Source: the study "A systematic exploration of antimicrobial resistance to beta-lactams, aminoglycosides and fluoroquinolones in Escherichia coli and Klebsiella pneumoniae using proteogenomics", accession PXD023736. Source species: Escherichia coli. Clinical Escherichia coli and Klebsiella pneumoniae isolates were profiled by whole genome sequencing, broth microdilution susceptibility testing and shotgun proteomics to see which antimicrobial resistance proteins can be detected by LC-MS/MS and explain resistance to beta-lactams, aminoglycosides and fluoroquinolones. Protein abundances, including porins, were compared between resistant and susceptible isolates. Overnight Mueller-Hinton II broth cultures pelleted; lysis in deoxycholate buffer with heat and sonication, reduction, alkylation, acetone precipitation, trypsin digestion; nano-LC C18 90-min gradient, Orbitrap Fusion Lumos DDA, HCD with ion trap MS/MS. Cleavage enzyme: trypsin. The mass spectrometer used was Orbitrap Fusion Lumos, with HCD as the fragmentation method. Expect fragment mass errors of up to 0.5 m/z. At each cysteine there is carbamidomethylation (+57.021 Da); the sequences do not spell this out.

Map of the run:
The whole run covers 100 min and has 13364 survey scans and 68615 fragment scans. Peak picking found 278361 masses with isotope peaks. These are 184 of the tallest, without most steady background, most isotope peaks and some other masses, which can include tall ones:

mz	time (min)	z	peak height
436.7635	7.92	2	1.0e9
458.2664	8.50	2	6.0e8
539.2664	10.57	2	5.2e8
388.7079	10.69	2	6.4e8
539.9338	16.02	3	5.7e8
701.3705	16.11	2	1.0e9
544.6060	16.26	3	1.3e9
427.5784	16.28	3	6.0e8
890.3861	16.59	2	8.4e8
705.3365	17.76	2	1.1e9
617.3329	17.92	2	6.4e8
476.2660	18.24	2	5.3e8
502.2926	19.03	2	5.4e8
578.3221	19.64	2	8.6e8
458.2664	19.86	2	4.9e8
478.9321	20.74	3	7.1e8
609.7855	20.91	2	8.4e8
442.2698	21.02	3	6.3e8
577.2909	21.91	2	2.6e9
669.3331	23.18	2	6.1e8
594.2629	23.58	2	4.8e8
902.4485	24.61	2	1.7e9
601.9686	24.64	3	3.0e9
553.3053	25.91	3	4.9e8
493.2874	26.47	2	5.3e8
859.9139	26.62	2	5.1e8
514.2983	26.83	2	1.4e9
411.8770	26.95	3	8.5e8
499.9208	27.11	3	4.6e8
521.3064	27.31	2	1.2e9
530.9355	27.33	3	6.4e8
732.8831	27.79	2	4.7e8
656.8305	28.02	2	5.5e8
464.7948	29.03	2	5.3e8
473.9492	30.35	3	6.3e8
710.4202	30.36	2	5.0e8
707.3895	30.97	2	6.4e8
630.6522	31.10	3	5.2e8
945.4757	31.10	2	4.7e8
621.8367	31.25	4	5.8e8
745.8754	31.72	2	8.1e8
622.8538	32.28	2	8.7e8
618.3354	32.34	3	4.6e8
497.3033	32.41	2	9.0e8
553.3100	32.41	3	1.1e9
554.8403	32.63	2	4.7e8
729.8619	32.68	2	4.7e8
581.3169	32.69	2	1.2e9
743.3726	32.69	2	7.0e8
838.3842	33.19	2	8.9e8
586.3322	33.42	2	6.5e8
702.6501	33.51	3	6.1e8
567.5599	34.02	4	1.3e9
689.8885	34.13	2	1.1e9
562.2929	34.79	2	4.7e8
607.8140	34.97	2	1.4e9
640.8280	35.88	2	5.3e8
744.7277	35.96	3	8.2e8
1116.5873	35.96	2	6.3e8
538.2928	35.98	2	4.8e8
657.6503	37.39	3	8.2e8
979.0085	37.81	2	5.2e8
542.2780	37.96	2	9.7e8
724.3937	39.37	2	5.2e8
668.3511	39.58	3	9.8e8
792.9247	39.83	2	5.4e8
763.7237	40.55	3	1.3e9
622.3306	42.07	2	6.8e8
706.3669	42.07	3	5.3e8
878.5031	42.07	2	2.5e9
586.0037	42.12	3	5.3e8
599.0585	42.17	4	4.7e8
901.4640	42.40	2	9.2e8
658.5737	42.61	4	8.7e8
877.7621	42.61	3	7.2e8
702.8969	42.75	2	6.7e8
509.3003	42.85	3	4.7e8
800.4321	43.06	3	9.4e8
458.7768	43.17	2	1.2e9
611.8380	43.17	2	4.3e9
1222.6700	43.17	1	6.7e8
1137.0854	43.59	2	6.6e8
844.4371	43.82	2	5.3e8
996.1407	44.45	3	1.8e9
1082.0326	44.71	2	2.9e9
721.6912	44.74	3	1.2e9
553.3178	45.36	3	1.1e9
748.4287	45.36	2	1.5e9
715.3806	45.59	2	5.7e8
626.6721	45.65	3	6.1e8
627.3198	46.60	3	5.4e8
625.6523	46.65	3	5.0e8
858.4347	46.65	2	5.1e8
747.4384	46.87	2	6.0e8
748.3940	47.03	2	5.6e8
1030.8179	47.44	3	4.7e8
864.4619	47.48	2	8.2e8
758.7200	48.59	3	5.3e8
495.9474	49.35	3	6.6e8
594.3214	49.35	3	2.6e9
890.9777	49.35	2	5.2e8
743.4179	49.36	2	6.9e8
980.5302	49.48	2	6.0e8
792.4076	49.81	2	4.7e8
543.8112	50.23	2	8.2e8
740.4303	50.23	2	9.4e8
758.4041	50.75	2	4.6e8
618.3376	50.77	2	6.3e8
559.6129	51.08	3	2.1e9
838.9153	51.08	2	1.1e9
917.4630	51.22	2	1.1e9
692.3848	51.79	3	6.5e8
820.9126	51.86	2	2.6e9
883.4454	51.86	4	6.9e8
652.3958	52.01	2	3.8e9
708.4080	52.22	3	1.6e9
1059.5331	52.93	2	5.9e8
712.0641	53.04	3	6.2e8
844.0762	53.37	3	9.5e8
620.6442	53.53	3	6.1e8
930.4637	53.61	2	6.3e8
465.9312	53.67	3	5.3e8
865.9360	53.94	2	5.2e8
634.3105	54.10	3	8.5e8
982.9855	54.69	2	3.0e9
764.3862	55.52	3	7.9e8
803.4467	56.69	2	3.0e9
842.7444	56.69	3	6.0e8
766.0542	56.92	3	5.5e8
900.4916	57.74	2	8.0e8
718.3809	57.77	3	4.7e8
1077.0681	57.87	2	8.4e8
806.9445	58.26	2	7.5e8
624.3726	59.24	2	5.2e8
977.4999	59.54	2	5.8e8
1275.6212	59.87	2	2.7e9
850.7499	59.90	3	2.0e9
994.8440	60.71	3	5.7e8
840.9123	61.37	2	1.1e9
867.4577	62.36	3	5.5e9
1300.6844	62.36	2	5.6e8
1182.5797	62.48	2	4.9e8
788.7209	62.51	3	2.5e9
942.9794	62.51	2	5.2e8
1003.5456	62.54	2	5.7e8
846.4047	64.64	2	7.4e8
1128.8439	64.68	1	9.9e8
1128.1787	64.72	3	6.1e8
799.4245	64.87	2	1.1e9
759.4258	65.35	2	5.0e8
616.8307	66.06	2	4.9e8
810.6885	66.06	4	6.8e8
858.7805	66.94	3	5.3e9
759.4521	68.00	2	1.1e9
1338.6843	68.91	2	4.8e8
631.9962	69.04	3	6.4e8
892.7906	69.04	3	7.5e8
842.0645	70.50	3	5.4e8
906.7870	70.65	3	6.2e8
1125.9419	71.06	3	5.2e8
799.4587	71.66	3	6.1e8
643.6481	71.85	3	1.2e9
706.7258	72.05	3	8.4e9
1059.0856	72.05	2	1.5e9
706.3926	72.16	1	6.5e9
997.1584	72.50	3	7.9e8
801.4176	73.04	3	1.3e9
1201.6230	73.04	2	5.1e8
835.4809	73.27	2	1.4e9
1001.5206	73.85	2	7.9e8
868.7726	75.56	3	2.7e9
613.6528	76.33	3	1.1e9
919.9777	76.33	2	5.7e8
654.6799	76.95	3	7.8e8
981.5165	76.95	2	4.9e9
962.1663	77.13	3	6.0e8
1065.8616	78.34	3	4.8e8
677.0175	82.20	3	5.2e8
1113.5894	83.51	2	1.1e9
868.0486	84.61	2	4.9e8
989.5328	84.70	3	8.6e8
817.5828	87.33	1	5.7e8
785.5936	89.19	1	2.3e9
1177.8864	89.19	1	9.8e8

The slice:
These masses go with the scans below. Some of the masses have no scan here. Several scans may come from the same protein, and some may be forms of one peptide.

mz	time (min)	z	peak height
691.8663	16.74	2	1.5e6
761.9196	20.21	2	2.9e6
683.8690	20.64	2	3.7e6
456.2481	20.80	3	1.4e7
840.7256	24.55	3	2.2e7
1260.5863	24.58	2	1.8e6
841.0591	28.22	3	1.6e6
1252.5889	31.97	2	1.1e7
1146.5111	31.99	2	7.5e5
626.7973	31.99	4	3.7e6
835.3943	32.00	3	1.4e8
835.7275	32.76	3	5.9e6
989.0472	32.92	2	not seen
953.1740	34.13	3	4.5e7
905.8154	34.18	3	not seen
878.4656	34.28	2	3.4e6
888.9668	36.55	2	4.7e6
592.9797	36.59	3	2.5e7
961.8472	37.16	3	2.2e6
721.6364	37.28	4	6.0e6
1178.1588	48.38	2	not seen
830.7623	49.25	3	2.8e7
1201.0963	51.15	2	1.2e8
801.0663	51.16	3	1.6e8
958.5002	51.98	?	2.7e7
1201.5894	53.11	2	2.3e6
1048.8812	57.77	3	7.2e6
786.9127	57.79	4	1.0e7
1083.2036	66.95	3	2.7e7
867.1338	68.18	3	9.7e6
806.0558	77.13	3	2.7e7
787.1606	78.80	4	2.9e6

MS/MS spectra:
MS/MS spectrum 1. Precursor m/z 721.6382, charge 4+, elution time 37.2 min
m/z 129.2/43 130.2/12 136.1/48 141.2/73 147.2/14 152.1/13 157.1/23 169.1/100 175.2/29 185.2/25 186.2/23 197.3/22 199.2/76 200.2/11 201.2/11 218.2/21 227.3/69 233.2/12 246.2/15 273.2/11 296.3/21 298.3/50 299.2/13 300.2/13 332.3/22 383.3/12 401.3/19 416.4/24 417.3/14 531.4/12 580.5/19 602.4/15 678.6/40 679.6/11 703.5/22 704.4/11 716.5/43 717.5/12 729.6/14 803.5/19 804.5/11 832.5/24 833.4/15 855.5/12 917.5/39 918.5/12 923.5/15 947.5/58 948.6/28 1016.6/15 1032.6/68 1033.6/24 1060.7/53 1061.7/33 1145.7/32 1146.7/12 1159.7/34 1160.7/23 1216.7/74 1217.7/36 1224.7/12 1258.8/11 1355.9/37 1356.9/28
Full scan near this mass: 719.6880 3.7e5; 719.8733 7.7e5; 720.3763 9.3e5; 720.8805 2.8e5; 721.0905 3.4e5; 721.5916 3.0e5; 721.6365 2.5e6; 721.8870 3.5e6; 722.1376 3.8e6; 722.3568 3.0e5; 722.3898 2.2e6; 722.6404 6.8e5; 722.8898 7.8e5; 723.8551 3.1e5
Likeliest peptide: [Delta:H(2)C(2)]-AAYSSGKPAIGVGAGNTPVVIDETADIKR (80%)
Labelled peaks: imm Y = 136.1, a2+ = 141.2, y2++ or b2-NH3+ = 152.1, y1-H2O+ = 157.1, b2+ = 169.1, y1+ = 175.2, b3+ = 332.3, b4-H2O+ = 401.3, y3+ = 416.4, y4+ = 531.4, y5+ = 602.4, y12++ = 678.6, y6+ = 703.5, y6+ M+1 = 704.4, y7+ = 832.5, y7+ M+1 = 833.4, y8+ = 947.5, y8+ M+1 = 948.6, y9+ = 1060.7, y9+ M+1 = 1061.7, y10+ = 1159.7, y10+ M+1 = 1160.7, y11+ = 1258.8, y12+ = 1355.9, y12+ M+1 = 1356.9

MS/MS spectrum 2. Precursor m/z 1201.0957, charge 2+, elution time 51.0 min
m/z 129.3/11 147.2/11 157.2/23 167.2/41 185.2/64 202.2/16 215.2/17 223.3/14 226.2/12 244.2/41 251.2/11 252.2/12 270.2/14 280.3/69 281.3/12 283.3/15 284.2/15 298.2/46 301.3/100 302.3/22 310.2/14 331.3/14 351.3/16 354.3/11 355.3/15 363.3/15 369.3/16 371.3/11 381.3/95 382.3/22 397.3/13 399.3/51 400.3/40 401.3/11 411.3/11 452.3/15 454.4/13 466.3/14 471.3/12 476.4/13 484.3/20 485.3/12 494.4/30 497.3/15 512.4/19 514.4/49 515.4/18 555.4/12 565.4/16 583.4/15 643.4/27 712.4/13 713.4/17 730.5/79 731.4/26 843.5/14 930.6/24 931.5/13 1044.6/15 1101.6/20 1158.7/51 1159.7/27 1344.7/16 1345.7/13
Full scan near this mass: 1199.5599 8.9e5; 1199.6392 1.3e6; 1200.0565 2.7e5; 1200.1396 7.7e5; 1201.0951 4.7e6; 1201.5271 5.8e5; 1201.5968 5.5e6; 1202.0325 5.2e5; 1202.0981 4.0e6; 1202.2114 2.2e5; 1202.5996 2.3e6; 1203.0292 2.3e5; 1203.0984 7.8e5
Likeliest peptide: LAPSLTLGCGSWGGNSISENVGPK (99%)
Labelled peaks: y1+ = 147.2, a2+ = 157.2, b2-H2O+ = 167.2, b2+ = 185.2, y2-H2O+ = 226.2, y2+ = 244.2, y3-H2O+ = 283.3, y3-NH3+ = 284.2, y3+ = 301.3, b4-H2O+ = 351.3, b4+ = 369.3, y4+ = 400.3, y4+ M+1 = 401.3, a5+ = 454.4, y5-NH3+ = 497.3, y5+ = 514.4, y5+ M+1 = 515.4, a6+ = 555.4, b6-H2O+ = 565.4, b6+ = 583.4, y6+ = 643.4, y7-H2O+ = 712.4, y7-NH3+ = 713.4, y7+ = 730.5, y7+ M+1 = 731.4, y8+ = 843.5, y9+ = 930.6, y9+ M+1 = 931.5, y10+ = 1044.6, y11+ = 1101.6, y12+ = 1158.7, y12+ M+1 = 1159.7, y13+ = 1344.7, y13+ M+1 = 1345.7

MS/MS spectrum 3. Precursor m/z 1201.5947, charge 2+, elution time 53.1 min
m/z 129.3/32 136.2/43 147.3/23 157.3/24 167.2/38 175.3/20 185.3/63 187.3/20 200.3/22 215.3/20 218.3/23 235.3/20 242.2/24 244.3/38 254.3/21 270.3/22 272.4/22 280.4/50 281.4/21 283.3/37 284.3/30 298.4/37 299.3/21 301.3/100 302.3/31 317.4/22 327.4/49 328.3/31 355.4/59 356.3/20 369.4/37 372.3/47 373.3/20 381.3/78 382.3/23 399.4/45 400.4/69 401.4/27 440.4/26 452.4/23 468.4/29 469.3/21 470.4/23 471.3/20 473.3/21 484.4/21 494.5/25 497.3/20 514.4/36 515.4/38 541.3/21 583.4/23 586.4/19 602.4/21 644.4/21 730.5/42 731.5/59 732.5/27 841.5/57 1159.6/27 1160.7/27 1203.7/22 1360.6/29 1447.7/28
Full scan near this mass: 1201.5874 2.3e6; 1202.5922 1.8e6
Relative to scan 2, the neutral mass is about 1.00 Da heavier. Shared peaks include scan 2's b2+, b4+, b6+, y1+, y2+, y3+ and y4+.
Likeliest peptide: LAPSLTLGCGSWGGNSISEN[Deamidated]VGPK (65%); LAPSLTLGCGSWGGNSISENVGPK as its M+1 isotope (15%); LAPSLTLGCGSWGGN[Deamidated]SISENVGPK (5%)
Labelled peaks (best match): y1-H2O+ = 129.3, y1+ = 147.3, a2+ = 157.3, b2-H2O+ = 167.2, b2+ = 185.3, y2+ = 244.3, a3+ = 254.3, y3-H2O+ = 283.3, y3+ = 301.3, b4+ = 369.4, y4+ = 400.4, y5-H2O+ = 497.3, y5+ = 515.4, b6+ = 583.4, y6+ = 644.4, y7+ = 731.5, y7+ M+1 = 732.5, y12+ = 1159.6

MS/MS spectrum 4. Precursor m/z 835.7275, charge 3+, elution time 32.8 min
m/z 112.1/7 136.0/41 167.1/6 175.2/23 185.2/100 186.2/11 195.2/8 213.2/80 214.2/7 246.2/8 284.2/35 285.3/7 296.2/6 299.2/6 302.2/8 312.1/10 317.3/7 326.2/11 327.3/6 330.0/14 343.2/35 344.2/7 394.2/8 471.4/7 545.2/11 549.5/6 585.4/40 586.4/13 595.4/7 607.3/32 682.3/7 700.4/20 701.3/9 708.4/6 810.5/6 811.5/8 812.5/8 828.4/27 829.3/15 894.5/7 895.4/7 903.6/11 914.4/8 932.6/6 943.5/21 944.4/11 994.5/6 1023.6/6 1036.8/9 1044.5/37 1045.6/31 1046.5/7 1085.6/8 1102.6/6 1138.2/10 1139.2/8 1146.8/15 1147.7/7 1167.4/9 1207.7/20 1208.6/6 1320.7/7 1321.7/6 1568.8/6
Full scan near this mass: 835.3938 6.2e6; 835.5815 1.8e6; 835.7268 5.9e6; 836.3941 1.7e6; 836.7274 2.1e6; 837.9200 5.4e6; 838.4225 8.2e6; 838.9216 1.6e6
Likeliest peptide: LVAMGGIGHTSCLYTDQDNQPAR as its M+1 isotope (90%)
Labelled peaks: imm Y = 136.0, y1+ = 175.2, a2+ = 185.2, b2-H2O+ = 195.2, b2+ = 213.2, y2+ = 246.2, b3+ = 284.2, y3-NH3+ = 326.2, y3+ = 343.2, y4+ = 471.4, y5+ = 585.4, y5+ M+1 = 586.4, y6-H2O+ = 682.3, y6+ = 700.4, y6+ M+1 = 701.3, y7-H2O+ = 810.5, y7+ = 828.4, y7+ M+1 = 829.3, y15++ = 903.6, y8+ = 943.5, y8+ M+1 = 944.4, y9+ = 1044.5, y21++ = 1146.8, y10+ = 1207.7, y10+ M+1 = 1208.6, y11+ = 1320.7, y11+ M+1 = 1321.7

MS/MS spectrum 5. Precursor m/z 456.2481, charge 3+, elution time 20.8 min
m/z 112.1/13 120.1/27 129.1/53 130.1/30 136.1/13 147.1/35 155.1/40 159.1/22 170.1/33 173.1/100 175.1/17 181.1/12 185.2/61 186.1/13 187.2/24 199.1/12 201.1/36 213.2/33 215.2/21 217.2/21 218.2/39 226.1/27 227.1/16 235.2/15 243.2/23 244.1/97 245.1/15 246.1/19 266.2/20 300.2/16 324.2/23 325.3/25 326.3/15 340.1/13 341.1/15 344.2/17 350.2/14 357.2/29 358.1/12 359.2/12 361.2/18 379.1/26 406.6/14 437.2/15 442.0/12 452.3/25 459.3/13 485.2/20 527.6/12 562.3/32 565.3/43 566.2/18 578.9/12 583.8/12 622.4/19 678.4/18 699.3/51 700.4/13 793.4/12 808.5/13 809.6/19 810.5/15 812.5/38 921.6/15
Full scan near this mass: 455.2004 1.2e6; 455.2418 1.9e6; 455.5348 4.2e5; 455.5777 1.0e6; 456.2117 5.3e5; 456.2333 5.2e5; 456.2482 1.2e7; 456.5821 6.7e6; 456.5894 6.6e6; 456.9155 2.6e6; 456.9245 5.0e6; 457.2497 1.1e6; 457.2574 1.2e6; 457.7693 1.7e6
Likeliest peptide: AENMLWHKLPK (99%)
Labelled peaks: y1-H2O+ = 129.1, y1+ = 147.1, imm W = 159.1, a2+ = 173.1, b2+ = 201.1, y2-H2O+ = 226.1, y2+ = 244.1, y3+ = 357.2, b7++ = 442.0, y4+ = 485.2, b9++ = 562.3, y9++ = 583.8, y5+ = 622.4, y6+ = 808.5, y7+ = 921.6

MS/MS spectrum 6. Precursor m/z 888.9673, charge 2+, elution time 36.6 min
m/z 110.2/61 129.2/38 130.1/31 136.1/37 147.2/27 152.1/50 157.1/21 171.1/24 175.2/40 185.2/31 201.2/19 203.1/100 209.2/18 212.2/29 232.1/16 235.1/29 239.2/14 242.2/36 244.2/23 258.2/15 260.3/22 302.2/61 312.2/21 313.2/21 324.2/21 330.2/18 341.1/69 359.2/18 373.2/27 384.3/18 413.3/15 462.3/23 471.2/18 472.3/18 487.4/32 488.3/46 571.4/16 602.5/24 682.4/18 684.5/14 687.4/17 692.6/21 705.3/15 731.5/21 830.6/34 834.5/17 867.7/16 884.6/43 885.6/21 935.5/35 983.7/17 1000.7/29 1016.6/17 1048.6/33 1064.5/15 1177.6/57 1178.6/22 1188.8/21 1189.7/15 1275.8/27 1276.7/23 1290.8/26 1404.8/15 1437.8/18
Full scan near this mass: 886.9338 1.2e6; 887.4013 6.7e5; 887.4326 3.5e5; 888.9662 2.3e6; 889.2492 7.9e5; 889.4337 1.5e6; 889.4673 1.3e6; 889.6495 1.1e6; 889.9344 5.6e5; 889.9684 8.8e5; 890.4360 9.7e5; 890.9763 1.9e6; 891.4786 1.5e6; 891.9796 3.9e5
Likeliest peptide: MAVAESGMGIVEDKVIK (99%)
Labelled peaks: y1-H2O+ = 129.2, y1+ = 147.2, a2+ = 175.2, b2-H2O+ = 185.2, b2+ = 203.1, y2-H2O+ = 242.2, y2+ = 260.3, b3+ = 302.2, y3+ = 359.2, b4+ = 373.2, y8++ = 472.3, y4+ = 487.4, b6-H2O+ = 571.4, y5+ = 602.5, y6+ = 731.5, y7+ = 830.6, b9+ = 834.5, y9-NH3+ = 983.7, y9+ = 1000.7, y11+ = 1188.8, y11+ M+1 = 1189.7, y12+ = 1275.8, y12+ M+1 = 1276.7, b13+ = 1290.8, y13+ = 1404.8

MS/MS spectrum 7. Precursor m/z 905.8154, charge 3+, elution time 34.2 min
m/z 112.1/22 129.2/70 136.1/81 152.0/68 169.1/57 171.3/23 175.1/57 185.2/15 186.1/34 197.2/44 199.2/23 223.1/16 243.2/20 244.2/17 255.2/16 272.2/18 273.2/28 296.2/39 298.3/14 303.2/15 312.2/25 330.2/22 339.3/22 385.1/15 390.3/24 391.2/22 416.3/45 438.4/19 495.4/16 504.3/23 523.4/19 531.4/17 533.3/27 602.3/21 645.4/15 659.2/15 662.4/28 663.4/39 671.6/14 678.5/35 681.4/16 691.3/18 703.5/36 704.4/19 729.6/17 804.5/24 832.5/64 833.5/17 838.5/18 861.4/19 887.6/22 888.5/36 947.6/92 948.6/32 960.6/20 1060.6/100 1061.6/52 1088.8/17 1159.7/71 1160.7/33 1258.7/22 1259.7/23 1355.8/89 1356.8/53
Likeliest peptide: YSSGKPAIGVGAGNTPVVIDETADIKR (99%)
Labelled peaks: imm Y = 136.1, y1+ = 175.1, a2+ = 223.1, y2+ = 303.2, y3+ = 416.3, b5+ = 523.4, y4+ = 531.4, y5+ or b6-H2O+ = 602.3, a7+ = 663.4, y12++ = 678.5, b7+ = 691.3, y6+ = 703.5, y6+ M+1 = 704.4, b16++ = 729.6, b8+ = 804.5, y7+ = 832.5, b9+ = 861.4, y8+ = 947.6, y8+ M+1 = 948.6, b10+ = 960.6, y9+ = 1060.6, y9+ M+1 = 1061.6, y10+ = 1159.7, y10+ M+1 = 1160.7, y11+ = 1258.7, b14+ = 1259.7, y12+ = 1355.8, y12+ M+1 = 1356.8

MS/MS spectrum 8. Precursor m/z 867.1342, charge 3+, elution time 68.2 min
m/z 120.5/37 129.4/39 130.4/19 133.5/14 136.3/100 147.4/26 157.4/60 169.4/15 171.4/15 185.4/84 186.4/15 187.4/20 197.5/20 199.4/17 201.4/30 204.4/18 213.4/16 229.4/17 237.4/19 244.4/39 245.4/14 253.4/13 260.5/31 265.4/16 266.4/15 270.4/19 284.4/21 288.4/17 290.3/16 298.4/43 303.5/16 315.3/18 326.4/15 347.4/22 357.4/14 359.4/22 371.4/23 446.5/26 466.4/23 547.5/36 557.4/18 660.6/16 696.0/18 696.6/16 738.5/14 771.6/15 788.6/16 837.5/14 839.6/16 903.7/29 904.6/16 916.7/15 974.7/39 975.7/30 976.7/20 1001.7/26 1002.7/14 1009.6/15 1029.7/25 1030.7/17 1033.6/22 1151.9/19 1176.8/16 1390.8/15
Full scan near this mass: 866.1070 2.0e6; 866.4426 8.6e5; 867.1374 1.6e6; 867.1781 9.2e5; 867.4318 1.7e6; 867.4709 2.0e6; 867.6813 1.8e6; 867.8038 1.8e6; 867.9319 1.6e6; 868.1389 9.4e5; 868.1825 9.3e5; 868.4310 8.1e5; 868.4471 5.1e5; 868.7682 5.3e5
Likeliest peptide: ALIVTDRFLFNN[Deamidated]GYADQITSVLK (70%); ALIVTDRFLFNNGYADQITSVLK as its M+1 isotope (15%); ALIVTDRFLFN[Deamidated]NGYADQITSVLK (10%)
Labelled peaks (best match): imm F = 120.5, imm Y = 136.3, y1+ = 147.4, a2+ = 157.4, b2+ = 185.4, y2+ = 260.5, a3+ = 270.4, b3+ = 298.4, y3+ = 359.4, y4+ = 446.5, y5+ = 547.5, y6+ = 660.6, y7-NH3+ = 771.6, y7+ = 788.6, y8+ = 903.7, y8+ M+1 = 904.6, b8+ = 916.7, y9+ = 974.7, y9+ M+1 = 975.7, b9+ = 1029.7, b9+ M+1 = 1030.7, y20++ = 1151.9, b10+ or y11-H2O+ = 1176.8

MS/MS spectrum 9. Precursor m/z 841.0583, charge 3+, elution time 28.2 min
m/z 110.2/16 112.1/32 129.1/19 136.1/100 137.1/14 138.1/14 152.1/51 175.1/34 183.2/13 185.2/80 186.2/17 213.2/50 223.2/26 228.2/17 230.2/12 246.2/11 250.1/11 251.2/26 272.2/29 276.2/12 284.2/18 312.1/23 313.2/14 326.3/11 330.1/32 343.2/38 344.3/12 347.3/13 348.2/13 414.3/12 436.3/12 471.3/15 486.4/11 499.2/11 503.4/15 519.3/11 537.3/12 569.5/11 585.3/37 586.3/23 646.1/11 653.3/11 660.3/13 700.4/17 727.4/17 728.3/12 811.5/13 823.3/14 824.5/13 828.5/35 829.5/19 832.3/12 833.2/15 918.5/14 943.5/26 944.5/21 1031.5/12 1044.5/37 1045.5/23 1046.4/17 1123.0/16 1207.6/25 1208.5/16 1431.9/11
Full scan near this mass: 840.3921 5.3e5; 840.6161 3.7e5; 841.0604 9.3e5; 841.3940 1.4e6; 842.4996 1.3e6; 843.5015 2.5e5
Likeliest peptide: LVAM[Oxidation]GGIGHTSCLYTDQDNQPAR as its M+1 isotope (90%)
Labelled peaks: imm H = 110.2, imm Y = 136.1, y1+ = 175.1, a2+ = 185.2, b2+ = 213.2, y2-H2O+ = 228.2, y2+ = 246.2, b3+ = 284.2, y3+ = 343.2, y4+ = 471.3, y5+ = 585.3, y6+ = 700.4, y7+ = 828.5, y7+ M+1 = 829.5, y8+ = 943.5, y9+ = 1044.5, y10+ = 1207.6, y10+ M+1 = 1208.5

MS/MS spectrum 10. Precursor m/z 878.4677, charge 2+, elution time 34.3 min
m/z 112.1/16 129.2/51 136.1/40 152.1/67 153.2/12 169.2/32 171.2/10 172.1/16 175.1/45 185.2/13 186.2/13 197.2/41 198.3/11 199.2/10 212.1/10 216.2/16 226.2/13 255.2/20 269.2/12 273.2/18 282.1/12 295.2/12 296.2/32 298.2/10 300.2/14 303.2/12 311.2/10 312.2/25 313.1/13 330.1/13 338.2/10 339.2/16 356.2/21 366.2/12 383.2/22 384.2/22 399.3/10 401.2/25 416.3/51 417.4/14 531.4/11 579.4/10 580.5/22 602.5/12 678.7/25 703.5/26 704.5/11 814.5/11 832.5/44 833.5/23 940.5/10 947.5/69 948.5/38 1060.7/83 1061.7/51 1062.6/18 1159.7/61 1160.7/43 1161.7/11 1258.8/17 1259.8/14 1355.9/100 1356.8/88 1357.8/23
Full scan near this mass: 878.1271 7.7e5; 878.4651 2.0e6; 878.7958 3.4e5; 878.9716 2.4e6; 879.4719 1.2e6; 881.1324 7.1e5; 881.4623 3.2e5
Relative to scan 7, this peptide measures about 959.50 Da lighter. Shared peaks include scan 7's y6+, y7+, y8+, y9+, y10+, y11+, y12+ and y12++. Shifted by that mass: scan 7's b14+ to 300.2 (b4+ here).
Likeliest peptide: GAGNTPVVIDETADIKR (99%)
Labelled peaks: b2+ = 129.2, y1+ = 175.1, b4-H2O+ = 282.1, b4+ = 300.2, y2+ = 303.2, b5-H2O+ = 383.2, y3-NH3+ = 399.3, b5+ = 401.2, y3+ = 416.3, y3+ M+1 = 417.4, y4+ = 531.4, b7-H2O+ = 579.4, y10++ or b7-NH3+ = 580.5, y5+ = 602.5, y12++ = 678.7, y6+ = 703.5, y6+ M+1 = 704.5, y7-H2O+ or y15++ = 814.5, y7+ = 832.5, y7+ M+1 = 833.5, y8+ = 947.5, y8+ M+1 = 948.5, y9+ = 1060.7, y9+ M+1 = 1061.7, y10+ = 1159.7, y10+ M+1 = 1160.7, y11+ = 1258.8, y11+ M+1 = 1259.8, y12+ = 1355.9, y12+ M+1 = 1356.8

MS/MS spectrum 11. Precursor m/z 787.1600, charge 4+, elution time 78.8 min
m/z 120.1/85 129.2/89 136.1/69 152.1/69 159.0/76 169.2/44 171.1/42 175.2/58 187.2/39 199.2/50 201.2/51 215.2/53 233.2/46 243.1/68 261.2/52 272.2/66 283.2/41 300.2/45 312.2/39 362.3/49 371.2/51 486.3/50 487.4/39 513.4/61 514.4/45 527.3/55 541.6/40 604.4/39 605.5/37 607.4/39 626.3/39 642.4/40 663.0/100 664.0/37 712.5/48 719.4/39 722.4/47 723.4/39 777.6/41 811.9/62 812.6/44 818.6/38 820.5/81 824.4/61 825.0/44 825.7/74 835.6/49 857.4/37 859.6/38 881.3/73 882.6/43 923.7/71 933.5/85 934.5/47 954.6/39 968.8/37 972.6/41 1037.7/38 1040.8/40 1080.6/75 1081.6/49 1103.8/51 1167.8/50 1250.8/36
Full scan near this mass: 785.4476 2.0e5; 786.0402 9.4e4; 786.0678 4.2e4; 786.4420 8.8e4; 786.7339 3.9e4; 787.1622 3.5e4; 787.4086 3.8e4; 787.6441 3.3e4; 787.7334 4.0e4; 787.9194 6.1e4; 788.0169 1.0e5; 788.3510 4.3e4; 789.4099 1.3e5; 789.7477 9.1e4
Likeliest peptide: not identified

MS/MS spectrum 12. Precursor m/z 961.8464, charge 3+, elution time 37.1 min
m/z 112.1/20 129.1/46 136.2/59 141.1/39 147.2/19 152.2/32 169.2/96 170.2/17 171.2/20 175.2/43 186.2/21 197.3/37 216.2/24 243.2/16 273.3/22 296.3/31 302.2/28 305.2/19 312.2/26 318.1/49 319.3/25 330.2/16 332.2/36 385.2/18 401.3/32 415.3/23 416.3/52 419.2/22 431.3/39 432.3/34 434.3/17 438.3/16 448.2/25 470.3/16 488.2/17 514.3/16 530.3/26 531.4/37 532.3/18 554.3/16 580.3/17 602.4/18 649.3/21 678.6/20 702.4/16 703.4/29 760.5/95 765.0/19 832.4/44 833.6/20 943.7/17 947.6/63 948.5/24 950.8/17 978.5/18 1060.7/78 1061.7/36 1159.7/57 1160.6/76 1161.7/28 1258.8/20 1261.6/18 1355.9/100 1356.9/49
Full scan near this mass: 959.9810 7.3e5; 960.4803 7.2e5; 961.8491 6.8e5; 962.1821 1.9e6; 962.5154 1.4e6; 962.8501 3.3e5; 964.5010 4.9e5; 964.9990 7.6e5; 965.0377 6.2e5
Against scan 7, this peptide measures about 168.09 Da heavier. Recurring here: scan 7's y6+, y7+, y8+, y9+, y10+, y11+, y12+ and y12++.
Likeliest peptide: [Delta:H(2)C(2)]-AAYSSGKPAIGVGAGNTPVVIDETADIKR (85%)
Labelled peaks: imm Y = 136.2, a2+ = 141.1, y2++ = 152.2, b2+ = 169.2, y1+ = 175.2, b3+ = 332.2, b4-H2O+ = 401.3, y3+ = 416.3, b4+ = 419.2, b5-H2O+ = 488.2, y4+ = 531.4, y5+ = 602.4, y12++ = 678.6, y6+ = 703.4, b17++ = 765.0, y7+ = 832.4, y7+ M+1 = 833.6, y8+ = 947.6, y8+ M+1 = 948.5, y9+ = 1060.7, y9+ M+1 = 1061.7, y10+ = 1159.7, y11+ = 1258.8, y12+ = 1355.9, y12+ M+1 = 1356.9

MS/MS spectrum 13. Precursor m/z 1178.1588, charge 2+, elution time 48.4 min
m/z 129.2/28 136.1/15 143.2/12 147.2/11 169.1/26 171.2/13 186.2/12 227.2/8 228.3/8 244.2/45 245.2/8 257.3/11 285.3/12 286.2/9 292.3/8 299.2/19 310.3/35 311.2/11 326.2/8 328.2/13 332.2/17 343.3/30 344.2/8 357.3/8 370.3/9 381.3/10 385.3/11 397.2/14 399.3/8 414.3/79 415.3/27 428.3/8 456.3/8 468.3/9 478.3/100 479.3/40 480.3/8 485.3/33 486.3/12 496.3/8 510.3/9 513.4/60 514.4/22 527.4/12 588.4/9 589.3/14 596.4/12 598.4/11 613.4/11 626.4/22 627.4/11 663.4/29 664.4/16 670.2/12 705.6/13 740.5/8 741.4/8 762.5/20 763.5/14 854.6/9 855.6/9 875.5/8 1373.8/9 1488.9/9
Likeliest peptide: AVQDVILKN[Deamidated]GALNAAIVGQPAYK as its M+1 isotope (45%); AVQDVILKNGALN[Deamidated]AAIVGQPAYK as its M+1 isotope (45%)
Labelled peaks (best match): y1-H2O+ = 129.2, imm Y = 136.1, a2+ = 143.2, y1+ = 147.2, b2+ = 171.2, y2-H2O+ = 292.3, b3+ = 299.2, y2+ = 310.3, y3+ = 381.3, b4-NH3+ = 397.2, b4+ = 414.3, b4+ M+1 = 415.3, y4+ = 478.3, y4+ M+1 = 479.3, a5+ = 485.3, b5-NH3+ = 496.3, b5+ = 513.4, b5+ M+1 = 514.4, y5-H2O+ = 588.4, y5-NH3+ = 589.3, a6+ = 598.4, b6+ = 626.4, b6+ M+1 = 627.4, y6+ = 663.4, y6+ M+1 = 664.4, b15++ = 740.5, y7+ = 762.5, y8+ = 875.5

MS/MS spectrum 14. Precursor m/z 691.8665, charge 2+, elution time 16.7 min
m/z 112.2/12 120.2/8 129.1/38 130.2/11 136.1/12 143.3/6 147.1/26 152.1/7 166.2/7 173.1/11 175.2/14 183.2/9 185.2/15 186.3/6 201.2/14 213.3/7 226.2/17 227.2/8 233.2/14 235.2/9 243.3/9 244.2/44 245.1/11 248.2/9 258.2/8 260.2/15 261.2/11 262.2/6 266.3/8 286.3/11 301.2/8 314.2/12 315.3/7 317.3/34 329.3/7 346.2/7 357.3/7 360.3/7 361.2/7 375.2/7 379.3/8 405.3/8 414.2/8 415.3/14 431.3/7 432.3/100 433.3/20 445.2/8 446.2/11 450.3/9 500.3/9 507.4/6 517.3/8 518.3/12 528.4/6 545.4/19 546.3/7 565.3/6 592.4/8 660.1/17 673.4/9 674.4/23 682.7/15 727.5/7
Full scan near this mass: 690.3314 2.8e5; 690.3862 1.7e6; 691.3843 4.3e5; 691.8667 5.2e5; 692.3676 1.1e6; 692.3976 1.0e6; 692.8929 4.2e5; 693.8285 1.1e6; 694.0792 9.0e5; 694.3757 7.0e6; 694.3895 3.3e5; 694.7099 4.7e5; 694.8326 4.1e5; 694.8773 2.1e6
Against scan 5, this peptide measures about 16.00 Da heavier. Recurring here: that scan's b2+, y1+, y2+ and y3+.
Likeliest peptide: AENM[Oxidation]LWHKLPK (90%)
Labelled peaks: y1-H2O+ = 129.1, y1+ = 147.1, a2+ = 173.1, b2-H2O+ = 183.2, b2+ = 201.2, y2-H2O+ = 226.2, y2+ = 244.2, y3+ = 357.3, b4-NH3+ = 445.2, prec-H2O++ = 682.7

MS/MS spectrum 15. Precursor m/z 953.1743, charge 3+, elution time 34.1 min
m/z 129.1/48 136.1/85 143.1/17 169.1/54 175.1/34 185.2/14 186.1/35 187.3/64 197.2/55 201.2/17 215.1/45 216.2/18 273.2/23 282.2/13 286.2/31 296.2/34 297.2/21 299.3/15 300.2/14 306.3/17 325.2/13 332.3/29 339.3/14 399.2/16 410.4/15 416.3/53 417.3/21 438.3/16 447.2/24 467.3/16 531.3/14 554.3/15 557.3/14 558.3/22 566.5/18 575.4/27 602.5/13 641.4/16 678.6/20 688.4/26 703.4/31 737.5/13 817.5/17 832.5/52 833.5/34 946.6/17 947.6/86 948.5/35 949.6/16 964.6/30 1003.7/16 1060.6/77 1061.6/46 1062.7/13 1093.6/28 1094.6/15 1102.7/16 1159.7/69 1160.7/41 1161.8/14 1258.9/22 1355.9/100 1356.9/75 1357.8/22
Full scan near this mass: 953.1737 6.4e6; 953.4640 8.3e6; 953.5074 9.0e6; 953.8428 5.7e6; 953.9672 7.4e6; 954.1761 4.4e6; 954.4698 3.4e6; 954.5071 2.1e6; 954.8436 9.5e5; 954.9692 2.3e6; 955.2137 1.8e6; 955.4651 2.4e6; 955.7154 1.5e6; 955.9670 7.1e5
Compared with scan 12, this peptide measures about 26.02 Da lighter. Recurring here: scan 12's y6+, y7+, y8+, y9+, y10+, y11+, y12+ and y12++. Shifted by that mass: scan 12's b2+ to 143.1, b3+ to 306.3.
Likeliest peptide: AAYSSGKPAIGVGAGNTPVVIDETADIKR (99%)
Labelled peaks: imm Y = 136.1, b2+ = 143.1, y1+ = 175.1, y2-NH3+ = 286.2, b3+ = 306.3, y3-NH3+ = 399.2, y3+ = 416.3, y4+ = 531.3, y5+ = 602.5, y12++ = 678.6, y6+ = 703.4, y7+ = 832.5, b10+ = 946.6, y8+ = 947.6, y8+ M+1 = 948.5, b11+ = 1003.7, y9+ = 1060.6, y9+ M+1 = 1061.6, b12+ = 1102.7, y10+ = 1159.7, y10+ M+1 = 1160.7, y11+ = 1258.9, y12+ = 1355.9, y12+ M+1 = 1356.9

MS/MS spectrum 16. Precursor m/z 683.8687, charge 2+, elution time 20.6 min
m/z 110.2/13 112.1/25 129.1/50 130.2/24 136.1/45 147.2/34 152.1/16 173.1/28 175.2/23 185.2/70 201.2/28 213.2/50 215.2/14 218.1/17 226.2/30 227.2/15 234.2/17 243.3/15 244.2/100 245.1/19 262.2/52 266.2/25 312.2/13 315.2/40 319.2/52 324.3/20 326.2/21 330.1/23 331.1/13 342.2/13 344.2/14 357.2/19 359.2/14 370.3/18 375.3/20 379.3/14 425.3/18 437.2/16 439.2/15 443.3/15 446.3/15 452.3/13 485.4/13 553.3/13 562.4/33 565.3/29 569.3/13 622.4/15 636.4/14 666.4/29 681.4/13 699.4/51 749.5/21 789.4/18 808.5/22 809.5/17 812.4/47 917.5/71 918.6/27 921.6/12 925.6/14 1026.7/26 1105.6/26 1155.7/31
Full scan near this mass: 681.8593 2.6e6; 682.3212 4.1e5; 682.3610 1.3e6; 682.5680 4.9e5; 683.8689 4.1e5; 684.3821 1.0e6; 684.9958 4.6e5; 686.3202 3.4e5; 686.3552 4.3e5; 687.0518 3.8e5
Same neutral mass as scan 5, in a different charge state and at about the same time. Recurring here: scan 5's b9++, y1+, y2+, y3+, y4+, y5+, y6+ and y7+.
Likeliest peptide: AENMLWHKLPK (99%)
Labelled peaks: imm H = 110.2, y1-H2O+ = 129.1, y1+ = 147.2, a2+ = 173.1, b2+ = 201.2, y2-H2O+ = 226.2, y2+ = 244.2, b3+ = 315.2, y3+ = 357.2, b4+ = 446.3, y4+ = 485.4, b9++ = 562.4, y5+ = 622.4, y6+ = 808.5, y7+ = 921.6, b9-H2O+ = 1105.6

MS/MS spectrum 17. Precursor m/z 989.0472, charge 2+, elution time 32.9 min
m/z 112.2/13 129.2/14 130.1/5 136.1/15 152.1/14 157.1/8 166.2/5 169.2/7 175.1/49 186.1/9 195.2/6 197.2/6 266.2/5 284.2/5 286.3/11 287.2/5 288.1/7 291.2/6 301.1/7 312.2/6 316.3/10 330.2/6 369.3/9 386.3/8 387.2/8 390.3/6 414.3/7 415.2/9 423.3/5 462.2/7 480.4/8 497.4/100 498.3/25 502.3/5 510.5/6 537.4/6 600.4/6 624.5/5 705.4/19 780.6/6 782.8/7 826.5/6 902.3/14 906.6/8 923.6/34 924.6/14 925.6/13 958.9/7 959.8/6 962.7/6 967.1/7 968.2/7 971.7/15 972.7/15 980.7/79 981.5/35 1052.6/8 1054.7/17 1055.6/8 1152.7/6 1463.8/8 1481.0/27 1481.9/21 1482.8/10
Likeliest peptide: RGSLPIALDEVITDGHKR (90%)
Labelled peaks: a1+ = 129.2, y1-H2O+ = 157.1, y1+ = 175.1, a2+ = 186.1, b2-NH3+ = 197.2, b3-NH3+ = 284.2, y2-NH3+ = 286.3, b3+ = 301.1, a4+ = 386.3, b4+ = 414.3, y3-NH3+ = 423.3, y4-NH3+ = 480.4, y4+ = 497.4, y4+ M+1 = 498.3, b6+ = 624.5, a8+ = 780.6, y7+ = 826.5, b17++ or y17-H2O++ = 902.3, b9-NH3+ = 906.6, b9+ = 923.6, b9+ M+1 = 924.6, y8+ = 925.6, b10+ = 1052.6, y9+ = 1054.7, y9+ M+1 = 1055.6, y10-NH3+ = 1152.7, b14-NH3+ = 1463.8, b14+ = 1481.0, b14+ M+1 = 1481.9

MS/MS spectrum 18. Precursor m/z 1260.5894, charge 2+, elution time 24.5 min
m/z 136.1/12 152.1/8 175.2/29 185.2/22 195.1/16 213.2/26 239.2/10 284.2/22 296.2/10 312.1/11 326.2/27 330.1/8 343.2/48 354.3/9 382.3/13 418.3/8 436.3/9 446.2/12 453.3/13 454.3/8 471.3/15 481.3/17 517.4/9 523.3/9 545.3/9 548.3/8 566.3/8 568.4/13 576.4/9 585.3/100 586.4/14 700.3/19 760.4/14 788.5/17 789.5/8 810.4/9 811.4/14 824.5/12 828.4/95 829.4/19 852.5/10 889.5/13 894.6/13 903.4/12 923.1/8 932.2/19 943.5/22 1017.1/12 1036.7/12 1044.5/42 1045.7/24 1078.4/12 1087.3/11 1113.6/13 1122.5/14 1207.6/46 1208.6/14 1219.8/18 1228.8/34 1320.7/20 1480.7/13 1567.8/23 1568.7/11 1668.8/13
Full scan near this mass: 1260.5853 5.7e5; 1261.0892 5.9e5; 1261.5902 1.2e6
Likeliest peptide: LVAM[Oxidation]GGIGHTSCLYTDQDNQPAR (99%)
Labelled peaks: imm Y = 136.1, y1+ = 175.2, a2+ = 185.2, b2-H2O+ = 195.1, b2+ = 213.2, b3+ = 284.2, y3-NH3+ = 326.2, y3+ = 343.2, y4-H2O+ = 453.3, y4+ = 471.3, a6+ = 517.4, b6+ = 545.3, y5-NH3+ = 568.4, y5+ = 585.3, y5+ M+1 = 586.4, y6+ = 700.3, y7-H2O+ = 810.4, y7-NH3+ = 811.4, a9+ = 824.5, y7+ = 828.4, y7+ M+1 = 829.4, b9+ = 852.5, y15++ = 903.4, y16-H2O++ = 923.1, y16++ = 932.2, y8+ = 943.5, y18++ = 1017.1, y19-H2O++ = 1036.7, y9+ = 1044.5, y10+ = 1207.6, y10+ M+1 = 1208.6, y11+ = 1320.7, y12+ = 1480.7, y13+ = 1567.8, y13+ M+1 = 1568.7, y14+ = 1668.8

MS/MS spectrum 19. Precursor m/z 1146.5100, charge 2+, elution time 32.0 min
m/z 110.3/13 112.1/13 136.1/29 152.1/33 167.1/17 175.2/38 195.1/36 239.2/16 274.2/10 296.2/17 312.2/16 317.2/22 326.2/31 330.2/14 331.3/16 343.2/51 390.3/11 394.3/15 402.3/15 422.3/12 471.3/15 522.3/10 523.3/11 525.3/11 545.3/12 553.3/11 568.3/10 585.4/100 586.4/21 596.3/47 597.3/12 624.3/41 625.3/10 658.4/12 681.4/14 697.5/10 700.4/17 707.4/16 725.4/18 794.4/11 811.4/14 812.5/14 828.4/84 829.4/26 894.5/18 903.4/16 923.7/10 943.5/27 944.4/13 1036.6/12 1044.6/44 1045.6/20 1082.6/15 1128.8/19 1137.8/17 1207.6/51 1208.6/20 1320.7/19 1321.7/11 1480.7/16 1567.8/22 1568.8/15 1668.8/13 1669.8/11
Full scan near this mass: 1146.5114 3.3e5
Relative to scan 18, the neutral mass is about 228.16 Da lighter. Recurring here: scan 18's y8+, y9+, y10+, y11+, y12+, y13+, y14+ and y15++. Shifted by that mass: scan 18's b6+ to 317.2 (b4+ here), b9+ to 624.3 (b7+ here).
Likeliest peptide: AMGGIGHTSCLYTDQDNQPAR (99%)
Labelled peaks: imm H = 110.3, imm Y = 136.1, y1+ or a2+ = 175.2, b4+ = 317.2, y3-NH3+ = 326.2, y3+ = 343.2, a5+ = 402.3, y4+ = 471.3, y5-NH3+ = 568.3, y5+ = 585.4, y5+ M+1 = 586.4, a7+ = 596.3, b7+ = 624.3, b7+ M+1 = 625.3, a8+ = 697.5, y6+ = 700.4, b8-H2O+ = 707.4, b8+ = 725.4, b9-H2O+ = 794.4, y7-NH3+ = 811.4, b9+ = 812.5, y7+ = 828.4, y7+ M+1 = 829.4, y15++ = 903.4, y8+ = 943.5, y8+ M+1 = 944.4, y19-H2O++ = 1036.6, y9+ = 1044.6, y9+ M+1 = 1045.6, prec-H2O++ = 1137.8, y10+ = 1207.6, y10+ M+1 = 1208.6, y11+ = 1320.7, y11+ M+1 = 1321.7, y12+ = 1480.7, y13+ = 1567.8, y13+ M+1 = 1568.8, y14+ = 1668.8, y14+ M+1 = 1669.8

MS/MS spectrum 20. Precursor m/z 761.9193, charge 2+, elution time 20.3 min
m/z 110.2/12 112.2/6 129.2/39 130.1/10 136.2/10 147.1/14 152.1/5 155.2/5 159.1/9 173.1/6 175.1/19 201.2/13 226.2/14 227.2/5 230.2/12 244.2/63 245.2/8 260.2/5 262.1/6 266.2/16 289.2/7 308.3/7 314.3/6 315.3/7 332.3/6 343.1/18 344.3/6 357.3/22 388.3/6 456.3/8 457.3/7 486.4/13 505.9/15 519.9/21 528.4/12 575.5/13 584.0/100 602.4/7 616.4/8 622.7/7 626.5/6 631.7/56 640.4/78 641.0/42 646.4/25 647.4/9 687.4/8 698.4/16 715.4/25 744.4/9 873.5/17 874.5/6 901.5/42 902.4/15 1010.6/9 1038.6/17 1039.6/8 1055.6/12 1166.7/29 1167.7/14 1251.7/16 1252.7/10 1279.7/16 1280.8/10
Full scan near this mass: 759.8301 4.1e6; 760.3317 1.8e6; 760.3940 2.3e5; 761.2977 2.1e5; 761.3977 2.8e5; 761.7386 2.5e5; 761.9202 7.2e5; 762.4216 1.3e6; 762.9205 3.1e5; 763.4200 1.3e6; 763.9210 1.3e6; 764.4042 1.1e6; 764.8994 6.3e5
Compared with scan 16, the neutral mass is about 156.10 Da heavier. The peaks in common include that scan's y1+ and y2+. Shifted by that mass, divided by the ion's charge: scan 16's b4+ to 602.4 (b5+ here), b9++ to 640.4 (b10++ here).
Likeliest peptide: RAENMLWHKLPK (99%)
Labelled peaks: imm H = 110.2, a1+ = 129.2, y1+ = 147.1, imm W = 159.1, y2-H2O+ = 226.2, y2+ = 244.2, b3+ or y3+ = 357.3, b8++ = 519.9, y9++ or b9++ = 584.0, b5+ = 602.4, b10++ = 640.4, a6+ = 687.4, b6-NH3+ = 698.4, b6+ = 715.4, a7+ = 873.5, b7+ = 901.5, b7+ M+1 = 902.4, a8+ = 1010.6, b8+ = 1038.6, b8+ M+1 = 1039.6, y9+ = 1166.7, y9+ M+1 = 1167.7, a10+ = 1251.7, b10+ = 1279.7, b10+ M+1 = 1280.8

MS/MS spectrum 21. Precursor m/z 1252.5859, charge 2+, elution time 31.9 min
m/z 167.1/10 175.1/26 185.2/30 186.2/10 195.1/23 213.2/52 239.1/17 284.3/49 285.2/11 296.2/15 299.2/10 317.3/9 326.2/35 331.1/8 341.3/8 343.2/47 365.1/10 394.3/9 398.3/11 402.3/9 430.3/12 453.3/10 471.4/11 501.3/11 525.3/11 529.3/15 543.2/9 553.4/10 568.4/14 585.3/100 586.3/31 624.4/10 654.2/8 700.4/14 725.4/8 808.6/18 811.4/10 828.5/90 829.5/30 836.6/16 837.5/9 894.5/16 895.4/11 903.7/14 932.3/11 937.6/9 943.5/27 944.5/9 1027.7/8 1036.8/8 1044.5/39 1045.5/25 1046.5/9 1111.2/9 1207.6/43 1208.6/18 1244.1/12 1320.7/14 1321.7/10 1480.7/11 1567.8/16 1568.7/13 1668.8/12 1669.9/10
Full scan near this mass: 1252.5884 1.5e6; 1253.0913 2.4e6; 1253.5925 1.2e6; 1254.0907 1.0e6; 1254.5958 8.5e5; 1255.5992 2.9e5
Against scan 18, this peptide measures about 16.01 Da lighter. Shared peaks include scan 18's y8+, y9+, y10+, y11+, y12+, y13+, y14+ and y15++. Shifted by that mass: scan 18's b6+ to 529.3, b9+ to 836.6.
Likeliest peptide: LVAMGGIGHTSCLYTDQDNQPAR (99%)
Labelled peaks: y1+ = 175.1, a2+ = 185.2, b2-H2O+ = 195.1, b2+ = 213.2, b3+ = 284.3, y3-NH3+ = 326.2, y3+ = 343.2, b4-NH3+ = 398.3, y4-H2O+ = 453.3, y4+ = 471.4, a6+ = 501.3, b6+ = 529.3, y5-NH3+ = 568.4, y5+ = 585.3, y5+ M+1 = 586.3, b7-H2O+ = 624.4, y6+ = 700.4, a9+ = 808.6, y7-NH3+ = 811.4, y7+ = 828.5, y7+ M+1 = 829.5, b9+ = 836.6, b9+ M+1 = 837.5, y15++ = 903.7, b10+ = 937.6, y8+ = 943.5, y8+ M+1 = 944.5, y9-NH3+ = 1027.7, y19-H2O++ = 1036.8, y9+ = 1044.5, y9+ M+1 = 1045.5, y20++ = 1111.2, y10+ = 1207.6, y10+ M+1 = 1208.6, y11+ = 1320.7, y11+ M+1 = 1321.7, y12+ = 1480.7, y13+ = 1567.8, y13+ M+1 = 1568.7, y14+ = 1668.8, y14+ M+1 = 1669.9

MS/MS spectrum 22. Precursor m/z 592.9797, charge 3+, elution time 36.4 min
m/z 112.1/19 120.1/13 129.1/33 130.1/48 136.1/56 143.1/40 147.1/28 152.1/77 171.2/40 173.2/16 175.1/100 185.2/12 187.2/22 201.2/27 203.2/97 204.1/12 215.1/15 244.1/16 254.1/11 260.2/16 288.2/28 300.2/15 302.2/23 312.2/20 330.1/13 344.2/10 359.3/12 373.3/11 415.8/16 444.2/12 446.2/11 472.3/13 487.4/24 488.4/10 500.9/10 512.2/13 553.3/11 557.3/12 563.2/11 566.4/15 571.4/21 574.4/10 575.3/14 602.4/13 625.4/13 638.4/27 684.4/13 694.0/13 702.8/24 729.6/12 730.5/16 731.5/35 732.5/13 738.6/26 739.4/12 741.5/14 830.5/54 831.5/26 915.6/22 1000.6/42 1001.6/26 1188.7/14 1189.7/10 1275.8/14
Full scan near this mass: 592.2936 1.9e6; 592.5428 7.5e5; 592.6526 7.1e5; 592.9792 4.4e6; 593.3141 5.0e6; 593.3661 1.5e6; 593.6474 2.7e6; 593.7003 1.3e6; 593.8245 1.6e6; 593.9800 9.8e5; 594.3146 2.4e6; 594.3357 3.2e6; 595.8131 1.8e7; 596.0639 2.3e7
The same neutral mass as scan 6, at another charge and at about the same time. Shared peaks include scan 6's y4+, y5+, y6+, y7+, y8++, y9+, y11+ and y12+.
Likeliest peptide: MAVAESGMGIVEDKVIK (99%)
Labelled peaks: y1-H2O+ = 129.1, y1-NH3+ = 130.1, y1+ = 147.1, a2+ = 175.1, b2-H2O+ = 185.2, b2+ = 203.2, y2+ = 260.2, b3+ = 302.2, y3+ = 359.3, b4+ = 373.3, y7++ = 415.8, y8++ = 472.3, y4+ = 487.4, y4+ M+1 = 488.4, y9++ = 500.9, y10++ = 566.4, b6-H2O+ = 571.4, y5+ = 602.4, y12++ = 638.4, y13-H2O++ = 694.0, y13++ = 702.8, y14-H2O++ = 729.6, y6+ = 731.5, y6+ M+1 = 732.5, y14++ = 738.6, y7+ = 830.5, y7+ M+1 = 831.5, y9+ = 1000.6, y9+ M+1 = 1001.6, y11+ = 1188.7, y11+ M+1 = 1189.7, y12+ = 1275.8

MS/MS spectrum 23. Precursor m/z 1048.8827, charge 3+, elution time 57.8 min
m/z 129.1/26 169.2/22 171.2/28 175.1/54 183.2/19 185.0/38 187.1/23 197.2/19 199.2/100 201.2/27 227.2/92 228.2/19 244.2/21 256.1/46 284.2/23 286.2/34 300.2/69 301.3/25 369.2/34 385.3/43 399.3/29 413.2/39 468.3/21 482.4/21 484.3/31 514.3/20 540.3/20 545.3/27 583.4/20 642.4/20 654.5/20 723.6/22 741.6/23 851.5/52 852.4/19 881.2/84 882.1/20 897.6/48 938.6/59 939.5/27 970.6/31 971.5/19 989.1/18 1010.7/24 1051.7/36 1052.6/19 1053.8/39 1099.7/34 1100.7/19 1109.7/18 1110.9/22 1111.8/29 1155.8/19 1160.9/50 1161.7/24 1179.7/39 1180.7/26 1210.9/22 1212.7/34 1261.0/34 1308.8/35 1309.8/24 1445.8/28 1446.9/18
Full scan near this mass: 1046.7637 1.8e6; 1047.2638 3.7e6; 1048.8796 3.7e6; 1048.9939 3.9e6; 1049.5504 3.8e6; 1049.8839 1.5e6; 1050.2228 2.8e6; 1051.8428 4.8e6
Likeliest peptide: ILIGEVTVVDESEPFAHEKLSPTLAMYR (99%)
Labelled peaks: y1+ = 175.1, a2+ = 199.2, b2+ = 227.2, y4+ = 540.3, y12++ = 723.6, b14++ = 741.6, y7+ = 851.5, y7+ M+1 = 852.4, y15++ = 881.2, y8+ = 938.6, y8+ M+1 = 939.5, y17++ = 989.1, y9+ = 1051.7, y9+ M+1 = 1052.6, y18++ = 1053.8, y19++ = 1110.9, y20++ = 1160.9, y10+ = 1179.7, y10+ M+1 = 1180.7, y22++ = 1261.0, y11+ = 1308.8, y11+ M+1 = 1309.8, y12+ = 1445.8, y12+ M+1 = 1446.9

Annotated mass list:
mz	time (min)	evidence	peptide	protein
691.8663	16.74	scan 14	AENM[Oxidation]LWHKLPK	adhE
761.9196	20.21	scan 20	RAENMLWHKLPK	adhE
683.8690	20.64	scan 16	AENMLWHKLPK	adhE
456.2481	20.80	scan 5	AENMLWHKLPK	adhE
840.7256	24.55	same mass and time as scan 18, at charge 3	LVAM[Oxidation]GGIGHTSCLYTDQDNQPAR	adhE
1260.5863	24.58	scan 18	LVAM[Oxidation]GGIGHTSCLYTDQDNQPAR	adhE
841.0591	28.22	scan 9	LVAM[Oxidation]GGIGHTSCLYTDQDNQPAR as its M+1 isotope	adhE
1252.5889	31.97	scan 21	LVAMGGIGHTSCLYTDQDNQPAR	adhE
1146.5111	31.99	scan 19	AMGGIGHTSCLYTDQDNQPAR	adhE
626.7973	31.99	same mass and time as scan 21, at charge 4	LVAMGGIGHTSCLYTDQDNQPAR	adhE
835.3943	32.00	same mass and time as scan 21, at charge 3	LVAMGGIGHTSCLYTDQDNQPAR	adhE
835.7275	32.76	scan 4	LVAMGGIGHTSCLYTDQDNQPAR as its M+1 isotope	adhE
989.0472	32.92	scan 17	RGSLPIALDEVITDGHKR	adhE
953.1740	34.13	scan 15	AAYSSGKPAIGVGAGNTPVVIDETADIKR	adhE
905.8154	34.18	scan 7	YSSGKPAIGVGAGNTPVVIDETADIKR	adhE
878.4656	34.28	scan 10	GAGNTPVVIDETADIKR	adhE
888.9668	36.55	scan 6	MAVAESGMGIVEDKVIK	adhE
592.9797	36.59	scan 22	MAVAESGMGIVEDKVIK	adhE
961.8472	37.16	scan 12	[Delta:H(2)C(2)]-AAYSSGKPAIGVGAGNTPVVIDETADIKR	adhE
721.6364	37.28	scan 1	[Delta:H(2)C(2)]-AAYSSGKPAIGVGAGNTPVVIDETADIKR (uncertain)	adhE, if the peptide is right
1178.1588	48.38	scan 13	AVQDVILKN[Deamidated]GALNAAIVGQPAYK as its M+1 isotope (uncertain)	adhE
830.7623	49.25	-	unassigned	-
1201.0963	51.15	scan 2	LAPSLTLGCGSWGGNSISENVGPK	adhE
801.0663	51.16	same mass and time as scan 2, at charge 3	LAPSLTLGCGSWGGNSISENVGPK	adhE
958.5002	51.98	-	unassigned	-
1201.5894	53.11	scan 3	LAPSLTLGCGSWGGNSISEN[Deamidated]VGPK (modification uncertain)	adhE
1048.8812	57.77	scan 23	ILIGEVTVVDESEPFAHEKLSPTLAMYR	adhE
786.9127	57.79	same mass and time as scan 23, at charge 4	ILIGEVTVVDESEPFAHEKLSPTLAMYR	adhE
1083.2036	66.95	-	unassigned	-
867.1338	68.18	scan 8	ALIVTDRFLFNN[Deamidated]GYADQITSVLK (modification uncertain)	adhE
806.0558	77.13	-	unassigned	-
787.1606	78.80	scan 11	unassigned	-

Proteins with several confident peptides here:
- Scans 2, 3, 4, 5, 6, 7, 8, 9, 10, 12, 13, 14, 15, 16, 17, 18, 19, 20, 21, 22 and 23: 13 peptides of Bifunctional aldehyde-alcohol dehydrogenase AdhE (adhE, P0A9Q8). These scans cover residues 52-68, 201-229, 281-303, 318-345, 359-381, 413-436, 447-458 and 464-504 of its 891 residues. Scan 1 may belong here too.